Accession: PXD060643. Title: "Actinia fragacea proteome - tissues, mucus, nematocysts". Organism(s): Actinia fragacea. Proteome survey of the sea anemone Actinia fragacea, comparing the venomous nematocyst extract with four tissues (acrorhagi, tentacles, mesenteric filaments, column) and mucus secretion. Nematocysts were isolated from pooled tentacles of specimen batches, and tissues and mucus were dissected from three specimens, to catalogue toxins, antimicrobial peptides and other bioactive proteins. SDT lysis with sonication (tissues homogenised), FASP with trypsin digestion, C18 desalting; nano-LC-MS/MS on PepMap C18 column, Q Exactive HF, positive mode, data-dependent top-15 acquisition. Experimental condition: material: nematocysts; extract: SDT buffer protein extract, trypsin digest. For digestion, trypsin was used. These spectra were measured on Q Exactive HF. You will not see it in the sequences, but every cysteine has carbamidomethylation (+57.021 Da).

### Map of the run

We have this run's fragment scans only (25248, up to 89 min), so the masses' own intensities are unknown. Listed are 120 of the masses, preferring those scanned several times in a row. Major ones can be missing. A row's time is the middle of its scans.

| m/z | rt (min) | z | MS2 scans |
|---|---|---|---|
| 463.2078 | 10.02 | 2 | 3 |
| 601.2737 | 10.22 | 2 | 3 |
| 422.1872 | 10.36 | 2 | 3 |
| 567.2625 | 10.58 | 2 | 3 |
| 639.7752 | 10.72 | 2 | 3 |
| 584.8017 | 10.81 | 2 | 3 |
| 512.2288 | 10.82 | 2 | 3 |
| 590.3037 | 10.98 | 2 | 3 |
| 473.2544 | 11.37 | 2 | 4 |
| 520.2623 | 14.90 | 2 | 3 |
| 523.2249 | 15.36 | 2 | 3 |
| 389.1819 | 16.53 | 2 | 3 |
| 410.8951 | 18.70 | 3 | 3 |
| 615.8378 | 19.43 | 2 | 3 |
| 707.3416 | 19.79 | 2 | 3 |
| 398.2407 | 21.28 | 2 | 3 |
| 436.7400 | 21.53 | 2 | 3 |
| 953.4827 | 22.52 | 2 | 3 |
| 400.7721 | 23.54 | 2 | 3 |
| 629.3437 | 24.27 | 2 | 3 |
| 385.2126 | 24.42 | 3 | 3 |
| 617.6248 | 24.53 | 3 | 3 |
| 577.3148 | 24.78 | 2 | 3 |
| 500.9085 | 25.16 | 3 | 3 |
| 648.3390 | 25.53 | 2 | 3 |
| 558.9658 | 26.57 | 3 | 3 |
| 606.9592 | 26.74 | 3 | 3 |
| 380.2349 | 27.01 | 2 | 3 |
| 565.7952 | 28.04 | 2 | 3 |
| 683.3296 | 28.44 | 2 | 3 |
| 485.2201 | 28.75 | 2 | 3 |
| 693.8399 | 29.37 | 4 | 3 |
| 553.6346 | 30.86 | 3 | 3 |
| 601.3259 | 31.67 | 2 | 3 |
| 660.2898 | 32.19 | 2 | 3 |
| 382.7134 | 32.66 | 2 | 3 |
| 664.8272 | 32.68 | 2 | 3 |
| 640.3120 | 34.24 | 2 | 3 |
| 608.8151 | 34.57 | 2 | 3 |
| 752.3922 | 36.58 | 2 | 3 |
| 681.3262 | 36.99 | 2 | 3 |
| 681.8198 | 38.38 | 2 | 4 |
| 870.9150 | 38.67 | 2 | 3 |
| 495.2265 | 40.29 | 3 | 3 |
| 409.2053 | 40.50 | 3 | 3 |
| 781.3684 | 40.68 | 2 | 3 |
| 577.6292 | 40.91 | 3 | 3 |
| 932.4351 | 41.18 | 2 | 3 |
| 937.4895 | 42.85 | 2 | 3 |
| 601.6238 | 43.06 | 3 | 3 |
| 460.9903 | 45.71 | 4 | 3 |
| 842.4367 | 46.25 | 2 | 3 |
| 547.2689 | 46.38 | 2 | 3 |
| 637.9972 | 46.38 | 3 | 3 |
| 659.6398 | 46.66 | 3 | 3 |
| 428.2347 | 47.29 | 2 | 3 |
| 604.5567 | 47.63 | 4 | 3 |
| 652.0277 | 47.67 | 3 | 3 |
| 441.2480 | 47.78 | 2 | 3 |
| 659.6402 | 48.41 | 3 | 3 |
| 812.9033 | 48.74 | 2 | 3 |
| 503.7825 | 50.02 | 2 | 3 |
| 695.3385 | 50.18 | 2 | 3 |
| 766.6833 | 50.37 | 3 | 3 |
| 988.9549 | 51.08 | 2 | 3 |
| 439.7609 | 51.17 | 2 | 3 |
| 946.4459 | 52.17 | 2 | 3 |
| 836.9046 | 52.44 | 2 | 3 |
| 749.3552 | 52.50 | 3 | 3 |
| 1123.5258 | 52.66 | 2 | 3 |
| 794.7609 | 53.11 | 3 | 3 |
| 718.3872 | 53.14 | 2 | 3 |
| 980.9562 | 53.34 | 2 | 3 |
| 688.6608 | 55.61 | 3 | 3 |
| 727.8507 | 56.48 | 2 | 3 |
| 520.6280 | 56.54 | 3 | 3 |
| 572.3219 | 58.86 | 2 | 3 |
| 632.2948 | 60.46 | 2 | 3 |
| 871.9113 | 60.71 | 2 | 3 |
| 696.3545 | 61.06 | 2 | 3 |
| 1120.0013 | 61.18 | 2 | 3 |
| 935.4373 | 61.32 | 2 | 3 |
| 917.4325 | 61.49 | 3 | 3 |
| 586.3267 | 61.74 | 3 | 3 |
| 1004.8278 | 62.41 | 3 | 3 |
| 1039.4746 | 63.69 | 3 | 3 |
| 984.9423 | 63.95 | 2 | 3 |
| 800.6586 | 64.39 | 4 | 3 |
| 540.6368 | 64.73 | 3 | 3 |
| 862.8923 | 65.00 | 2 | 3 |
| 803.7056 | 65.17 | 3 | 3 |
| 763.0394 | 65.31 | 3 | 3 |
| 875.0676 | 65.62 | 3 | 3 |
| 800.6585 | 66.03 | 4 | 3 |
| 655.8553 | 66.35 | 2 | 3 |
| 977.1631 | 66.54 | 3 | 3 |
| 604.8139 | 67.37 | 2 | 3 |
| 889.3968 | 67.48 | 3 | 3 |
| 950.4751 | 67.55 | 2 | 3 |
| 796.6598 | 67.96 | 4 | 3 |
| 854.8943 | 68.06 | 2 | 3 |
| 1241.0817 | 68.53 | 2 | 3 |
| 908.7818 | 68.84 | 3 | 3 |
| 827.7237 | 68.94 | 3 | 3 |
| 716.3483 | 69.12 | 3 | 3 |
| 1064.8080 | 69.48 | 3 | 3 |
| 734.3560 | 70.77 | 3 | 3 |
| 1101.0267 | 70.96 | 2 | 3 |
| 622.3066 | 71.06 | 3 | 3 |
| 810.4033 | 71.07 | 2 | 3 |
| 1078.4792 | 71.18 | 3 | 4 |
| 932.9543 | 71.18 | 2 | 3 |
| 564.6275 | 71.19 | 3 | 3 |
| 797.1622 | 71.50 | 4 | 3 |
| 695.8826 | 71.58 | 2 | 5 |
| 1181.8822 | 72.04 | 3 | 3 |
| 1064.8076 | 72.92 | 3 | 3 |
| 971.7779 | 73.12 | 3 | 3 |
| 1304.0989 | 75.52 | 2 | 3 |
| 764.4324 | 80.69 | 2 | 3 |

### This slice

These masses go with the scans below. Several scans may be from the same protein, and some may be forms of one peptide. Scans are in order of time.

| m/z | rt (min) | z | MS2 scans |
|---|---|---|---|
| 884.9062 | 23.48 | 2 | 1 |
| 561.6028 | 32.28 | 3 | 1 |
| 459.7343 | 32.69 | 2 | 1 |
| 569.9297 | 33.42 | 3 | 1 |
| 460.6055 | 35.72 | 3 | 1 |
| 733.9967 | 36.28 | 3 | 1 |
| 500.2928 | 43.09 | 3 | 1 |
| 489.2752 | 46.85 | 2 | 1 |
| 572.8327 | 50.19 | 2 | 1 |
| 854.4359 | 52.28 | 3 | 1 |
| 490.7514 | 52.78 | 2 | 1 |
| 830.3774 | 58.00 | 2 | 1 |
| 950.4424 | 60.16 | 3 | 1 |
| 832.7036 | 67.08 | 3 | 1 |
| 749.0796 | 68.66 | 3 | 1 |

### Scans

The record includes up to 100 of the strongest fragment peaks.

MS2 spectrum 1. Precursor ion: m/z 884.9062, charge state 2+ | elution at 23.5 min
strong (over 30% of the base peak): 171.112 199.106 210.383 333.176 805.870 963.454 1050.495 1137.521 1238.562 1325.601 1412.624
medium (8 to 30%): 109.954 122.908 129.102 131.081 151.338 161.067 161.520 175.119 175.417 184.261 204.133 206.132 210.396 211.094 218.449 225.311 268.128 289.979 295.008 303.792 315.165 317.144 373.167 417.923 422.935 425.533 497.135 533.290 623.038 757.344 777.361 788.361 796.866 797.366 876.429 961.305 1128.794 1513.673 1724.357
Proposed sequence: SAPTSSTSSSVDETVEGK - 0.99
Identified fragments:
805.870: y16²⁺
1325.601: y13
1137.521: y11
1238.562: y12
1412.624: y14
963.454: y9
333.176: y3
199.106: internal-PT
1050.495: y10
171.112: internal-PT-CO
777.361: y7
204.133: y2
533.290: y5
797.366: y16-NH3²⁺
757.344: y15²⁺
796.866: y16-H2O²⁺
1513.673: y15
129.102: y1-H2O
315.165: y3-H2O
373.167: internal-PTSS
876.429: y8
131.081: a2

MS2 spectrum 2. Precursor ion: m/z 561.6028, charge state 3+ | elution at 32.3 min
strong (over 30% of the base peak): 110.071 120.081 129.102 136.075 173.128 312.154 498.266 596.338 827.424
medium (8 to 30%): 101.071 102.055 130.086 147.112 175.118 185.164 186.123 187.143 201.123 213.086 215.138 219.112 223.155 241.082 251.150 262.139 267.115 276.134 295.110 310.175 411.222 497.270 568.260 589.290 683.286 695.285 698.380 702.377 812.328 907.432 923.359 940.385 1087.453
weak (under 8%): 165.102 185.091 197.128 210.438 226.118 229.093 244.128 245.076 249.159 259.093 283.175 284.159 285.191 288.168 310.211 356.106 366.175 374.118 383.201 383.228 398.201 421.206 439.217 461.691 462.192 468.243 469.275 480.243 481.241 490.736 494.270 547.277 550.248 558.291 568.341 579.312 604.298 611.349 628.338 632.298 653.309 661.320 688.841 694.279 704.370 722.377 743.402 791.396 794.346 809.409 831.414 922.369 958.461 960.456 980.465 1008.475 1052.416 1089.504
Proposed sequence: GKPDVVFQEDEEYK - 0.99
Identified fragments:
120.081: imm F
129.102: y1-H2O
312.154: internal-PDV
596.338: b6
136.075: imm Y
497.270: b5
147.112: y1
812.328: y6
310.175: y2
923.359: y7-NH3
411.222: internal-PDVV
683.286: y5
130.086: y1-NH3
101.071: imm Q
186.123: b2
568.260: y4
1087.453: y8
102.055: imm E
940.385: y7
480.243: b5-NH3
283.175: b3
356.106: internal-EDE-H2O
439.217: y3
743.402: b7
374.118: internal-EDE
398.201: b4
421.206: y3-H2O
922.369: y7-H2O
579.312: b6-NH3
550.248: y4-H2O
462.192: y7-H2O²⁺+i
461.691: y7-H2O²⁺
558.291: internal-PDVVF
568.341: a6
469.275: a5
Looks chimeric with: HLDKVEEELNNVDK (3+, m/z 561.29): b2 251.150, y2 262.139, b3 366.175, b4 494.270, y5 589.290, y6 702.377, b6 722.377, y7 831.414, y8 960.456, b8 980.465, y9 1089.504

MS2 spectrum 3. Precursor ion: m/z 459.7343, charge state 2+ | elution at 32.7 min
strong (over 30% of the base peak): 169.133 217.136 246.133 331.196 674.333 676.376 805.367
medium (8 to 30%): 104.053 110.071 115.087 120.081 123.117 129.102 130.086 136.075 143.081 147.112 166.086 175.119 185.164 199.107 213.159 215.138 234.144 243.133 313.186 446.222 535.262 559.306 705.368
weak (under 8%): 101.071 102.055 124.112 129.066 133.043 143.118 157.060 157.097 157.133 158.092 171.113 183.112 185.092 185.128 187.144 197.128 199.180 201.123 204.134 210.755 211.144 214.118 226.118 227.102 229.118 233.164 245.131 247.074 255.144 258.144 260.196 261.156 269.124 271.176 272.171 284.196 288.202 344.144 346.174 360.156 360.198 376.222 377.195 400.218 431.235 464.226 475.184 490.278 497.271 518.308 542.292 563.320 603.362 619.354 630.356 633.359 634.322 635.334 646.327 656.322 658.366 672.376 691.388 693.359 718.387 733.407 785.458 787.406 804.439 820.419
Proposed sequence: IMDLDPSK - 0.99
Identified fragments:
331.196: y3
217.136: a2
674.333: y6
805.367: y7
129.102: y1-H2O
147.112: y1
559.306: y5
104.053: imm M
446.222: y4
234.144: y2
130.086: y1-NH3
313.186: y3-H2O
245.131: b2
360.156: b3
344.144: internal-DLD
475.184: internal-MDLD
656.322: y6-H2O
Looks chimeric with: GNTALHIGALAGQR (3+, m/z 460.26): y1 175.119, y3 360.198, y4 431.235, y7 672.376, y8 785.458

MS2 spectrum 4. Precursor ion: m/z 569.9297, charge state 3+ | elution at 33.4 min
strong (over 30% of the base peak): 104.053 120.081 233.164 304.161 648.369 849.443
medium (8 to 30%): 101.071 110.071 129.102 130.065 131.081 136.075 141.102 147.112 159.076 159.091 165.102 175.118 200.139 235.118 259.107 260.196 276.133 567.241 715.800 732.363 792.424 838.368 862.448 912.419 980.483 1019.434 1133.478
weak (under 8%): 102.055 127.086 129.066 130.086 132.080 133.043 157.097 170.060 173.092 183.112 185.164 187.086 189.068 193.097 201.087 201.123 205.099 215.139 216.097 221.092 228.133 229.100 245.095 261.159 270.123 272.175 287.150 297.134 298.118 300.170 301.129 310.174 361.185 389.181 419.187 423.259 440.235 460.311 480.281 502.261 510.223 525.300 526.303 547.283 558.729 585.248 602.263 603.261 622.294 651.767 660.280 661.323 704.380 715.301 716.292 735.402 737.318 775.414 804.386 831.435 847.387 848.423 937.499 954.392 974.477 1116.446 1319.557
Proposed sequence: IFQWNGDDANKDER - 0.99
Identified fragments:
120.081: imm F
304.161: y2
233.164: a2
175.118: y1
159.091: imm W
101.071: imm Q
1133.478: y10
1019.434: y9
715.800: y12-NH3²⁺
567.241: y10²⁺
732.363: y6
847.387: y7
715.301: y12-H2O²⁺
419.187: y3
261.159: b2
651.767: y11-NH3²⁺
510.223: y9²⁺
660.280: y11²⁺
661.323: y5
547.283: y4
102.055: imm E
1319.557: y11
558.729: y10-NH3²⁺
1116.446: y10-NH3

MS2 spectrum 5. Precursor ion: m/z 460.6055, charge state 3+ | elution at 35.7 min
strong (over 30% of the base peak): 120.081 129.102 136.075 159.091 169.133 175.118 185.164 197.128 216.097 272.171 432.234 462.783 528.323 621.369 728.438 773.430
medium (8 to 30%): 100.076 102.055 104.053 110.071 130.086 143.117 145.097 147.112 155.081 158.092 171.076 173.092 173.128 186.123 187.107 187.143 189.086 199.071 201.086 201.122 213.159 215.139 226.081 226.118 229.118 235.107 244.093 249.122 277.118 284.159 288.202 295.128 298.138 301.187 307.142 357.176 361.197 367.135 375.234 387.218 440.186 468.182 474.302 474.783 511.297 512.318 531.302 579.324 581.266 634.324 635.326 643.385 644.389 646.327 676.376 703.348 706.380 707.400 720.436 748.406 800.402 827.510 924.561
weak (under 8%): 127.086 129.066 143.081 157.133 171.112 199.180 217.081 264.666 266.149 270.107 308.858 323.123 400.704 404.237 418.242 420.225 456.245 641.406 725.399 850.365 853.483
Proposed sequence: NEIVPVSIPQKR - 0.99
Identified fragments:
462.783: y8²⁺
528.323: y4
728.438: y6
175.118: y1
216.097: a2
924.561: y8
244.093: b2
102.055: imm E
827.510: y7
357.176: b3
512.318: y9²⁺
284.159: internal-PVS
226.081: b2-H2O
511.297: y4-NH3
158.092: y1-NH3
264.666: y4²⁺
456.245: b4
266.149: internal-PVS-H2O
641.406: y5
Looks chimeric with: TDNHIPGDVAWR (3+, m/z 460.89): b2 217.081, y2 361.197, y3 432.234, b4 468.182, y4 531.302, b5 581.266, y5 646.327, y6 703.348, y7 800.402, b8 850.365

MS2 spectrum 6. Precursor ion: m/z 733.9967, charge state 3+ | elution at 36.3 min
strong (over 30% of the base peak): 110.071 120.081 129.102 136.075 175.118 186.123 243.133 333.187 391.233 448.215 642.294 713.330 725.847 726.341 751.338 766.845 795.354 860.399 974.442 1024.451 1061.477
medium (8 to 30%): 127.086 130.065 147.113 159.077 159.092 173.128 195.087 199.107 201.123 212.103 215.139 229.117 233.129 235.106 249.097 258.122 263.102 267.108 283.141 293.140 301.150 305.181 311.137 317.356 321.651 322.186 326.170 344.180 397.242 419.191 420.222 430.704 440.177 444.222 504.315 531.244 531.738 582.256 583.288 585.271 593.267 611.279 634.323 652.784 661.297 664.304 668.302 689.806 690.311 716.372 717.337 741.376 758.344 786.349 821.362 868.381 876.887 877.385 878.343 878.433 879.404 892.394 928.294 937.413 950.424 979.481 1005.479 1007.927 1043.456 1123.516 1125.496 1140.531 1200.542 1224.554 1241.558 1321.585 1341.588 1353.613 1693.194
Proposed sequence: GKDFYGPGGPYSNFAGHDASR - 0.99
Identified fragments:
642.294: y6
713.330: y7
766.845: y15²⁺
795.354: y16²⁺
136.075: imm Y
186.123: b2
120.081: imm F
860.399: y8
333.187: y3
448.215: b4
110.071: imm H
175.118: y1
1061.477: y10
974.442: y9
661.297: y12²⁺
690.311: y13²⁺+i
1224.554: y11
1321.585: y12
301.150: b3
877.385: b17²⁺+i
283.141: b3-H2O
689.806: y13²⁺
611.279: b5
583.288: a5
235.106: internal-DF-CO
321.651: y6²⁺
420.222: a4
786.349: y16-H2O²⁺
293.140: y5²⁺
876.887: b17²⁺
585.271: y5
1007.927: y19²⁺
430.704: y8²⁺
1043.456: y10-H2O
668.302: b6
263.102: internal-DF
868.381: b17-NH3²⁺
652.784: y12-NH3²⁺
311.137: internal-FY
950.424: y18²⁺
879.404: b9
531.244: y10²⁺
593.267: b5-H2O
212.103: internal-GPG
195.087: internal-GH
159.077: internal-AS
758.344: y15-NH3²⁺

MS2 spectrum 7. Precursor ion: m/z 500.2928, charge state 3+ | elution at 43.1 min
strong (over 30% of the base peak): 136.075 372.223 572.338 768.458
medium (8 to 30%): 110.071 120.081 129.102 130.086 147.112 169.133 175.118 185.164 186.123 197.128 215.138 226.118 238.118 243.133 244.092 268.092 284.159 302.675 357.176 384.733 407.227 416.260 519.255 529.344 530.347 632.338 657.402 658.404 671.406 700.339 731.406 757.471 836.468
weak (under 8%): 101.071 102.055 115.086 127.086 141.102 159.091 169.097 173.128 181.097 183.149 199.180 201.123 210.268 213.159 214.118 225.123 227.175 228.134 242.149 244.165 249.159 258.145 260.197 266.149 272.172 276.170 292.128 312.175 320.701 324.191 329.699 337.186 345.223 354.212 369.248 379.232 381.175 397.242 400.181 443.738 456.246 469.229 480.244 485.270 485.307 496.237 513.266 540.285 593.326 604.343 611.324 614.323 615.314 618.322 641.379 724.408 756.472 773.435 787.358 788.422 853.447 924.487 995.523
Proposed sequence: FKNEIVPVSIPQK - 0.99
Identified fragments:
372.223: y3
768.458: y7
572.338: y5
129.102: y1-H2O
384.733: y7²⁺
632.338: b5
120.081: imm F
147.112: y1
357.176: internal-NEI
519.255: b4
671.406: y6
130.086: y1-NH3
284.159: internal-PVS
731.406: b6
102.055: imm E
101.071: imm Q
276.170: b2
604.343: b11-NH3²⁺
266.149: internal-PVS-H2O
258.145: y2-NH3
456.246: internal-NEIV
614.323: b5-H2O
354.212: y3-H2O
615.314: b5-NH3
397.242: internal-PVSI
485.270: internal-KNEI
485.307: y4
Looks chimeric with: ELVQLAAVR (2+, m/z 499.80): y1 175.118, b2 243.133, y3 345.223, y4 416.260, y5 529.344, y6 657.402, y7 756.472

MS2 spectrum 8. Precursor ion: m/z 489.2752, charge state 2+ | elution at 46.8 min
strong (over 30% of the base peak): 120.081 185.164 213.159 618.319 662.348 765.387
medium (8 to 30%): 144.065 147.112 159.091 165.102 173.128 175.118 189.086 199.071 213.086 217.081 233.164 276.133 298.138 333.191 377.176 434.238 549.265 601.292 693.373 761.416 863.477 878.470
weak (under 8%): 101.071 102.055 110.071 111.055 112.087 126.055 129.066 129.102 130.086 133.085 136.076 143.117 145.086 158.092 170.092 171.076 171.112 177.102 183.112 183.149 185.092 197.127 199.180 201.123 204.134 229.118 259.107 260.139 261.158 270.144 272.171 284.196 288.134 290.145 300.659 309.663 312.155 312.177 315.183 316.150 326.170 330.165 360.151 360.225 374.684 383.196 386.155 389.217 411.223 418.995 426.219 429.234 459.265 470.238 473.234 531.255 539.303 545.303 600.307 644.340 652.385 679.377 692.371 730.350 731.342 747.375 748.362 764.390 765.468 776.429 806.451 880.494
Proposed sequence: VLFQLSDR - 0.99
Identified fragments:
765.387: y6
185.164: a2
120.081: imm F
213.159: b2
618.319: y5
175.118: y1
377.176: y3
878.470: y7
276.133: internal-FQ
298.138: internal-LSD-H2O
601.292: y5-NH3
233.164: internal-LF-CO
173.128: internal-LS-CO
389.217: internal-LFQ
600.307: y5-H2O
201.123: internal-LS
360.225: b3
261.158: internal-LF
383.196: y6²⁺
101.071: imm Q
374.684: y6-NH3²⁺
309.663: y5²⁺
300.659: y5-H2O²⁺
473.234: y4-NH3
748.362: y6-NH3
158.092: y1-NH3
183.112: internal-LS-H2O
360.151: y3-NH3
316.150: internal-LSD
747.375: y6-H2O
290.145: y2
112.087: imm R-NH3

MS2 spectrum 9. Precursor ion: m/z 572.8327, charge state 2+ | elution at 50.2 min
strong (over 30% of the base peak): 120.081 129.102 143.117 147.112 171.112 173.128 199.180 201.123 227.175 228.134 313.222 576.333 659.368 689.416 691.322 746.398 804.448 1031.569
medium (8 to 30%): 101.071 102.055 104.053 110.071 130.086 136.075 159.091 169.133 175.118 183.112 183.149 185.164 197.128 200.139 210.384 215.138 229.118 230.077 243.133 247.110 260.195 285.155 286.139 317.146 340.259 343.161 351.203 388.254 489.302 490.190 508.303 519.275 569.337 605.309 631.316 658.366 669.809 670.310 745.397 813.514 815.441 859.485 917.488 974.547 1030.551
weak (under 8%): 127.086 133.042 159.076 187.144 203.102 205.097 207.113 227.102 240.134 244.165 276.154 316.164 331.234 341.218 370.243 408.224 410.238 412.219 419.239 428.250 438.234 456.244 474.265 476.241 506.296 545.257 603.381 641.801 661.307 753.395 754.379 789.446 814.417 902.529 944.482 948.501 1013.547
Proposed sequence: LGGLDLSTGAIK - 0.99
Identified fragments:
1031.569: y11
804.448: y8
228.134: b3
171.112: b2
143.117: a2
576.333: y6
129.102: y1-H2O
689.416: y7
147.112: y1
313.222: y3-H2O
974.547: y10
130.086: y1-NH3
343.161: internal-GGLD
489.302: y5
388.254: y4
200.139: a3
260.195: y2
286.139: internal-GLD
317.146: internal-STGA
341.218: b4
456.244: b5
331.234: y3
370.243: y4-H2O
428.250: a5
438.234: b5-H2O
Looks chimeric with: SLEPLMAEVR (2+, m/z 572.80): y1 175.118, b2 201.123, y4 474.265, y5 605.309, y7 815.441, y8 944.482

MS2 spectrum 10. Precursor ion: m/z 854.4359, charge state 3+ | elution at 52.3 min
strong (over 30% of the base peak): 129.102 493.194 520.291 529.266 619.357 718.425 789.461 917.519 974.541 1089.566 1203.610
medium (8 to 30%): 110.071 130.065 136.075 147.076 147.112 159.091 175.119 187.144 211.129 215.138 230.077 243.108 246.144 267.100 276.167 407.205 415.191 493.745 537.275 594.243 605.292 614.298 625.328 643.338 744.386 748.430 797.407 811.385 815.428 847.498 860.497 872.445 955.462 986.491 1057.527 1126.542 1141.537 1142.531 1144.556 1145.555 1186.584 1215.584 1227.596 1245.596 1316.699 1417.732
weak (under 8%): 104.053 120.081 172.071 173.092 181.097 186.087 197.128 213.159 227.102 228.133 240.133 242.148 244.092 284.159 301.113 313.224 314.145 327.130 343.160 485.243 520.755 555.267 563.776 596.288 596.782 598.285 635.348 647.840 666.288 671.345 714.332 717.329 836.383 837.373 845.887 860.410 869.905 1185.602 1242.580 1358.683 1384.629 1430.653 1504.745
Proposed sequence: KENGTITAGNASTLNDGGAAVVLMTR - 0.99
Identified fragments:
1203.610: y12
974.541: y10
789.461: y7
619.357: y5
1089.566: y11
718.425: y6
520.291: y4
529.266: b11²⁺
917.519: y9
860.497: y8
643.338: b6
407.205: y3
1057.527: b11
1316.699: y13
986.491: b10
872.445: b9
175.119: y1
744.386: b7
243.108: internal-AGN
815.428: b8
1227.596: b13-H2O
276.167: y2
1186.584: y12-NH3
614.298: b13-H2O²⁺
1245.596: b13
215.138: internal-TI
493.745: b10²⁺
187.144: internal-TI-CO
230.077: internal-ND
1126.542: b12-H2O
797.407: b8-H2O
1145.555: b12+i
1417.732: y14
625.328: b6-H2O
1144.556: b12
1358.683: b14
228.133: internal-LN
244.092: internal-EN
301.113: internal-ENG
172.071: internal-NG
563.776: b12-H2O²⁺
240.133: b2-H2O
343.160: internal-LND
520.755: b11-NH3²⁺
213.159: internal-VL
314.145: internal-AGNA
173.092: internal-TA
1185.602: y12-H2O
242.148: internal-AAV
197.128: internal-TI-H2O
104.053: imm M
186.087: internal-NA

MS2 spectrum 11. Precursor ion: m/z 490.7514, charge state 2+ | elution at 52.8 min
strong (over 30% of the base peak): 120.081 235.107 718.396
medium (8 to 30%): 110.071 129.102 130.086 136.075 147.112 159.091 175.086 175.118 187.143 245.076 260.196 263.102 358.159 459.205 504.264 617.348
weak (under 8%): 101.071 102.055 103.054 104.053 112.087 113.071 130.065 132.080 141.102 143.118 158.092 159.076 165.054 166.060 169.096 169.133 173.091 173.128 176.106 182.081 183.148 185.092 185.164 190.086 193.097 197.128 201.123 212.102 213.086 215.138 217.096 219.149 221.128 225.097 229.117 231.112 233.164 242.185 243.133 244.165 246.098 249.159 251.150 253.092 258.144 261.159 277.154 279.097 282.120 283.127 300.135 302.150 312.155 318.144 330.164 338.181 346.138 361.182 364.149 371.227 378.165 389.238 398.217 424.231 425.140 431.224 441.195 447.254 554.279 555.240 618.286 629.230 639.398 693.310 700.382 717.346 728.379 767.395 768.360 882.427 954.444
Proposed sequence: DFTIDELK - 0.99
Identified fragments:
235.107: a2
120.081: imm F
718.396: y6
129.102: y1-H2O
504.264: y4
147.112: y1
260.196: y2
617.348: y5
263.102: b2
459.205: internal-TIDE
358.159: internal-IDE
187.143: internal-TI-CO
245.076: internal-DE
130.086: y1-NH3
215.138: internal-TI
197.128: internal-TI-H2O
389.238: y3
371.227: y3-H2O
330.164: internal-TID
201.123: internal-ID-CO
102.055: imm E
229.117: internal-ID
346.138: b3-H2O
364.149: b3
242.185: y2-H2O
312.155: internal-TID-H2O
243.133: internal-EL
700.382: y6-H2O
424.231: y7-H2O²⁺
Looks chimeric with: YLYDVVVEQGER (3+, m/z 490.58): y1 175.118, b2 277.154, y3 361.182, b4 555.240, y5 618.286, y6 717.346

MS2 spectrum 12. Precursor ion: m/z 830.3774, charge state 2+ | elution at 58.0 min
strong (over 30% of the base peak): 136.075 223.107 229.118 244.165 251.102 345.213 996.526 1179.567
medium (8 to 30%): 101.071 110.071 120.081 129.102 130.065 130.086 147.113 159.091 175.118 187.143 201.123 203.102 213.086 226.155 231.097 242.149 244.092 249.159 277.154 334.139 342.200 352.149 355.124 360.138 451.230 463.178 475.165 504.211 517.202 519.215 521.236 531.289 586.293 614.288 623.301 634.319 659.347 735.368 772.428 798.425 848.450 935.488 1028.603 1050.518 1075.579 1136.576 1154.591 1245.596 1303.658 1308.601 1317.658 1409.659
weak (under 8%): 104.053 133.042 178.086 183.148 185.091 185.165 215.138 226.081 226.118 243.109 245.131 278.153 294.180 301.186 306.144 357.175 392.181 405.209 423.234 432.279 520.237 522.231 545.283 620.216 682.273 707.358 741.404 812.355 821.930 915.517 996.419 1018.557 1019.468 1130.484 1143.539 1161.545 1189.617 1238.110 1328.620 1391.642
Proposed sequence: SYTEEDYLQWTPK - 0.99
Identified fragments:
223.107: a2
244.165: y2
136.075: imm Y
251.102: b2
345.213: y3
1179.567: y9
147.113: y1
129.102: y1-H2O
1050.518: y8
1409.659: y11
659.347: y5
772.428: y6
352.149: b3
531.289: y4
101.071: imm Q
935.488: y7
1308.601: y10
130.086: y1-NH3
334.139: b3-H2O
159.091: imm W
463.178: b4-H2O
226.155: y2-H2O
360.138: internal-TEE
475.165: internal-TEED
1391.642: y11-H2O
392.181: internal-DYL
520.237: internal-DYLQ
1161.545: y9-H2O
405.209: internal-YLQ
Looks chimeric with: VELYGTPTGPVCLPR (2+, m/z 829.93): y1 175.118, b2 229.118, b3 342.200, y4 545.283, y6 741.404, y7 798.425, y9 996.526, y11 1154.591, y12 1317.658

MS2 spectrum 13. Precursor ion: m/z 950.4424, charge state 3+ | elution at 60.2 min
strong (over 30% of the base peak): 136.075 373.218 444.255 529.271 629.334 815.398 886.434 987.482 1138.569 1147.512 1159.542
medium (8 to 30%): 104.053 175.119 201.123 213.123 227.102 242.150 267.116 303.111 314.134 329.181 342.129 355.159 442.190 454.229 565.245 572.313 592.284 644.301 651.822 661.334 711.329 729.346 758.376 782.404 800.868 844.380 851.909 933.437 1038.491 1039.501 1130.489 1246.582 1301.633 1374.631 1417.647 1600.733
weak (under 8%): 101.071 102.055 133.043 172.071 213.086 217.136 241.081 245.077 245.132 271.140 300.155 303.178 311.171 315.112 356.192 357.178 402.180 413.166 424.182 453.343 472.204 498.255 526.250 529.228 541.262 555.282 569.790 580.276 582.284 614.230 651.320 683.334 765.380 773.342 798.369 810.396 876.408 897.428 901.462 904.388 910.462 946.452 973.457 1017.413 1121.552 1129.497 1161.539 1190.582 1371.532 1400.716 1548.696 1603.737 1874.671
Proposed sequence: AGISPEQVQEVYMGNVCTAGEGQAPTR - 0.99
Identified fragments:
815.398: y8
1147.512: y11
987.482: y10
886.434: y9
629.334: y6
373.218: y3
1138.569: b11
136.075: imm Y
444.255: y4
1039.501: b10
1301.633: b12
758.376: y7
782.404: b8
104.053: imm M
175.119: y1
355.159: internal-PEQ
442.190: internal-SPEQ
329.181: b4
227.102: internal-PE
303.111: internal-MGN
1246.582: y12
454.229: internal-PEQV
1417.647: y14
711.329: internal-PEQVQE
572.313: y5
314.134: internal-SPE
201.123: internal-IS
1130.489: y11-NH3
242.150: b3
311.171: b4-H2O
798.369: y8-NH3
910.462: b9
582.284: internal-PEQVQ
271.140: internal-GNV
765.380: b8-NH3
172.071: internal-GN
356.192: y3-NH3
683.334: b7
1603.737: b15
1121.552: b11-NH3
1548.696: y15
101.071: a2
357.178: internal-EQV
102.055: imm E
1129.497: y11-H2O
402.180: internal-MGNV
133.043: imm C(cam)

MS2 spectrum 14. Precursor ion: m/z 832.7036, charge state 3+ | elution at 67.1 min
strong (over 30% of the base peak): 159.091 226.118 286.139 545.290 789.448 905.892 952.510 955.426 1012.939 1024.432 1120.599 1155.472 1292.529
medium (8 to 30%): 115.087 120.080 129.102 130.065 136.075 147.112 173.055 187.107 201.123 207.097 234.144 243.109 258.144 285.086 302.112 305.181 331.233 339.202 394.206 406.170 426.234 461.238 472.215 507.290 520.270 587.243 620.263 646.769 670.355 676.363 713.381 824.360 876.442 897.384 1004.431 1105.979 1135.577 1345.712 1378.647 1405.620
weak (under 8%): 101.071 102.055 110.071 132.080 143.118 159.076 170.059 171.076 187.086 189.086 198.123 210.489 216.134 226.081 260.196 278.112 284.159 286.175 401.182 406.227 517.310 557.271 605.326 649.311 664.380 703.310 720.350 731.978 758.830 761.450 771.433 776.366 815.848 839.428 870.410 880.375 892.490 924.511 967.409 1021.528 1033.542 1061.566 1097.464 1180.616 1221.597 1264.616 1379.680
Proposed sequence: DGLWDVYNQIHMGSCAENTASK - 0.99
Identified fragments:
159.091: imm W
905.892: y16²⁺
1012.939: y18²⁺
1292.529: y12
286.139: b3
1024.432: y10
955.426: y17²⁺
1155.472: y11
302.112: internal-WD
1105.979: y19²⁺
258.144: a3
824.360: y15²⁺
234.144: y2
646.769: y12²⁺
472.215: b4
136.075: imm Y
129.102: y1-H2O
147.112: y1
520.270: y5
1405.620: y13
173.055: b2
406.170: internal-YNQ
587.243: b5
305.181: y3
243.109: internal-NQ
1004.431: y18-NH3²⁺
897.384: y16-NH3²⁺
1097.464: y19-NH3²⁺
216.134: y2-H2O
406.227: y4
967.409: y9
401.182: internal-WDV
110.071: imm H
758.830: y14-NH3²⁺
101.071: imm Q
880.375: y8
159.076: internal-AS
703.310: y13²⁺
102.055: imm E
649.311: y6
815.848: y15-NH3²⁺
720.350: y7
278.112: internal-YN

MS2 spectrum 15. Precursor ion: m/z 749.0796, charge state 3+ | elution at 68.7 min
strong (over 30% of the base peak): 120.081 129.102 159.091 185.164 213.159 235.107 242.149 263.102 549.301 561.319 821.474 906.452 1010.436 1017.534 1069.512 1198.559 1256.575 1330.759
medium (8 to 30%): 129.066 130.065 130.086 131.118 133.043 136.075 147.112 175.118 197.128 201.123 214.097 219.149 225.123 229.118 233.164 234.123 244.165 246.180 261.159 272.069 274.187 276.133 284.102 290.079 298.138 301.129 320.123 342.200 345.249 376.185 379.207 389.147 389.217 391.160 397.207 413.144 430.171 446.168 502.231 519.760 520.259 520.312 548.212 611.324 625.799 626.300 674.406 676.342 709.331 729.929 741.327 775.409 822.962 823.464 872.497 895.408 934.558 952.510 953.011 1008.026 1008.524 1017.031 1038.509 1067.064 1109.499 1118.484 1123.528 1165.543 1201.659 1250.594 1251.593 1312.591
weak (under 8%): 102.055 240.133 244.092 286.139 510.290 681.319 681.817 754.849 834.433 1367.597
Proposed sequence: IVECVGEKPGEILFITDVVK - 0.99
Identified fragments:
185.164: a2
1330.759: y12
213.159: b2
129.102: y1-H2O
120.081: imm F
1017.534: y18²⁺+i
561.319: y5
821.474: y7
1017.031: y18²⁺
953.011: y17²⁺+i
674.406: y6
147.112: y1
389.147: internal-VEC
823.464: y15²⁺+i
952.510: y17²⁺
822.962: y15²⁺
729.929: y13²⁺
872.497: y16²⁺
1008.524: y18-NH3²⁺
133.043: imm C(cam)
342.200: b3
246.180: y2
934.558: y8
130.086: y1-NH3
446.168: internal-ECVG
502.231: b4
1008.026: y18-H2O²⁺
345.249: y3
397.207: internal-PGEI
102.055: imm E
510.290: internal-PGEIL
286.139: internal-VGE
834.433: b15-NH3²⁺
Looks chimeric with: DFLVDFGAEPDGPCLAHEVR (3+, m/z 748.69): y1 175.118, b2 263.102, y2 274.187, b3 376.185, y5 611.324, y9 1038.509, y11 1250.594

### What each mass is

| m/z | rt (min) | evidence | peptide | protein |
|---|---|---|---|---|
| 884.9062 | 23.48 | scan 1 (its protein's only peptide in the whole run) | SAPTSSTSSSVDETVEGK | Squamous cell carcinoma antigen recognized by T-cells 3-like (A0A6P8IW49) (rests on one peptide) |
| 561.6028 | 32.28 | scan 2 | GKPDVVFQEDEEYK | acetyl-CoA C-acetyltransferase (A0A6P8IS66) |
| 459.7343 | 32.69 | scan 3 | IMDLDPSK | acetyl-CoA C-acetyltransferase (A0A6P8IS66) |
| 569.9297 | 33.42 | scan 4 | IFQWNGDDANKDER | Gelsolin-like protein 1 (A0A6P8I8P5) |
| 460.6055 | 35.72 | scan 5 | NEIVPVSIPQKR | acetyl-CoA C-acetyltransferase (A0A6P8IS66) |
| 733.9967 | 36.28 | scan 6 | GKDFYGPGGPYSNFAGHDASR | Membrane-associated progesterone receptor component 1-like (A0A6P8HII7) |
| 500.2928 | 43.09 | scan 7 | FKNEIVPVSIPQK | acetyl-CoA C-acetyltransferase (A0A6P8IS66) |
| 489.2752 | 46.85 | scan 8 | VLFQLSDR | Gelsolin-like protein 1 (A0A6P8I8P5) |
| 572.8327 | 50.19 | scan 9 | LGGLDLSTGAIK | Uncharacterized protein LOC116293896 (A0A6P8HQ79) |
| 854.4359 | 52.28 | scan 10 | KENGTITAGNASTLNDGGAAVVLMTR | acetyl-CoA C-acetyltransferase (A0A6P8IS66) |
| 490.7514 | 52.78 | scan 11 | DFTIDELK | Membrane-associated progesterone receptor component 1-like (A0A6P8HII7) |
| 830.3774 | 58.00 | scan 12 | SYTEEDYLQWTPK | Uncharacterized protein LOC116293896 (A0A6P8HQ79) |
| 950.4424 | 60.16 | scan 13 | AGISPEQVQEVYMGNVCTAGEGQAPTR | acetyl-CoA C-acetyltransferase (A0A6P8IS66) |
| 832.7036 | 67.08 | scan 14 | DGLWDVYNQIHMGSCAENTASK | acetyl-CoA C-acetyltransferase (A0A6P8IS66) |
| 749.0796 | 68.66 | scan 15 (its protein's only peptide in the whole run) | IVECVGEKPGEILFITDVVK | Enolase-phosphatase E1 (A0A6P8I0M9) (rests on one peptide) |

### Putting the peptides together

- Scans 2, 3, 5, 7, 10, 13 and 14: 7 peptides of acetyl-CoA C-acetyltransferase (LOC116304251, A0A6P8IS66, Actinia tenebrosa). These scans cover residues 72-98, 175-196, 224-251, 267-292 and 360-367 of its 421 residues.
- Scans 4 and 8: 2 peptides of Gelsolin-like protein 1 (LOC116300249, A0A6P8I8P5, Actinia tenebrosa). These scans cover residues 202-215 and 275-282 of its 366 residues.
- Scans 6 and 11: 2 peptides of Membrane-associated progesterone receptor component 1-like (LOC116289584, A0A6P8HII7, Actinia tenebrosa). These scans cover residues 60-67 and 91-111 of its 185 residues.
- Scans 9 and 12: 2 peptides of Uncharacterized protein LOC116293896 (LOC116293896, A0A6P8HQ79, Actinia tenebrosa). These scans cover residues 96-108 and 144-155 of its 309 residues.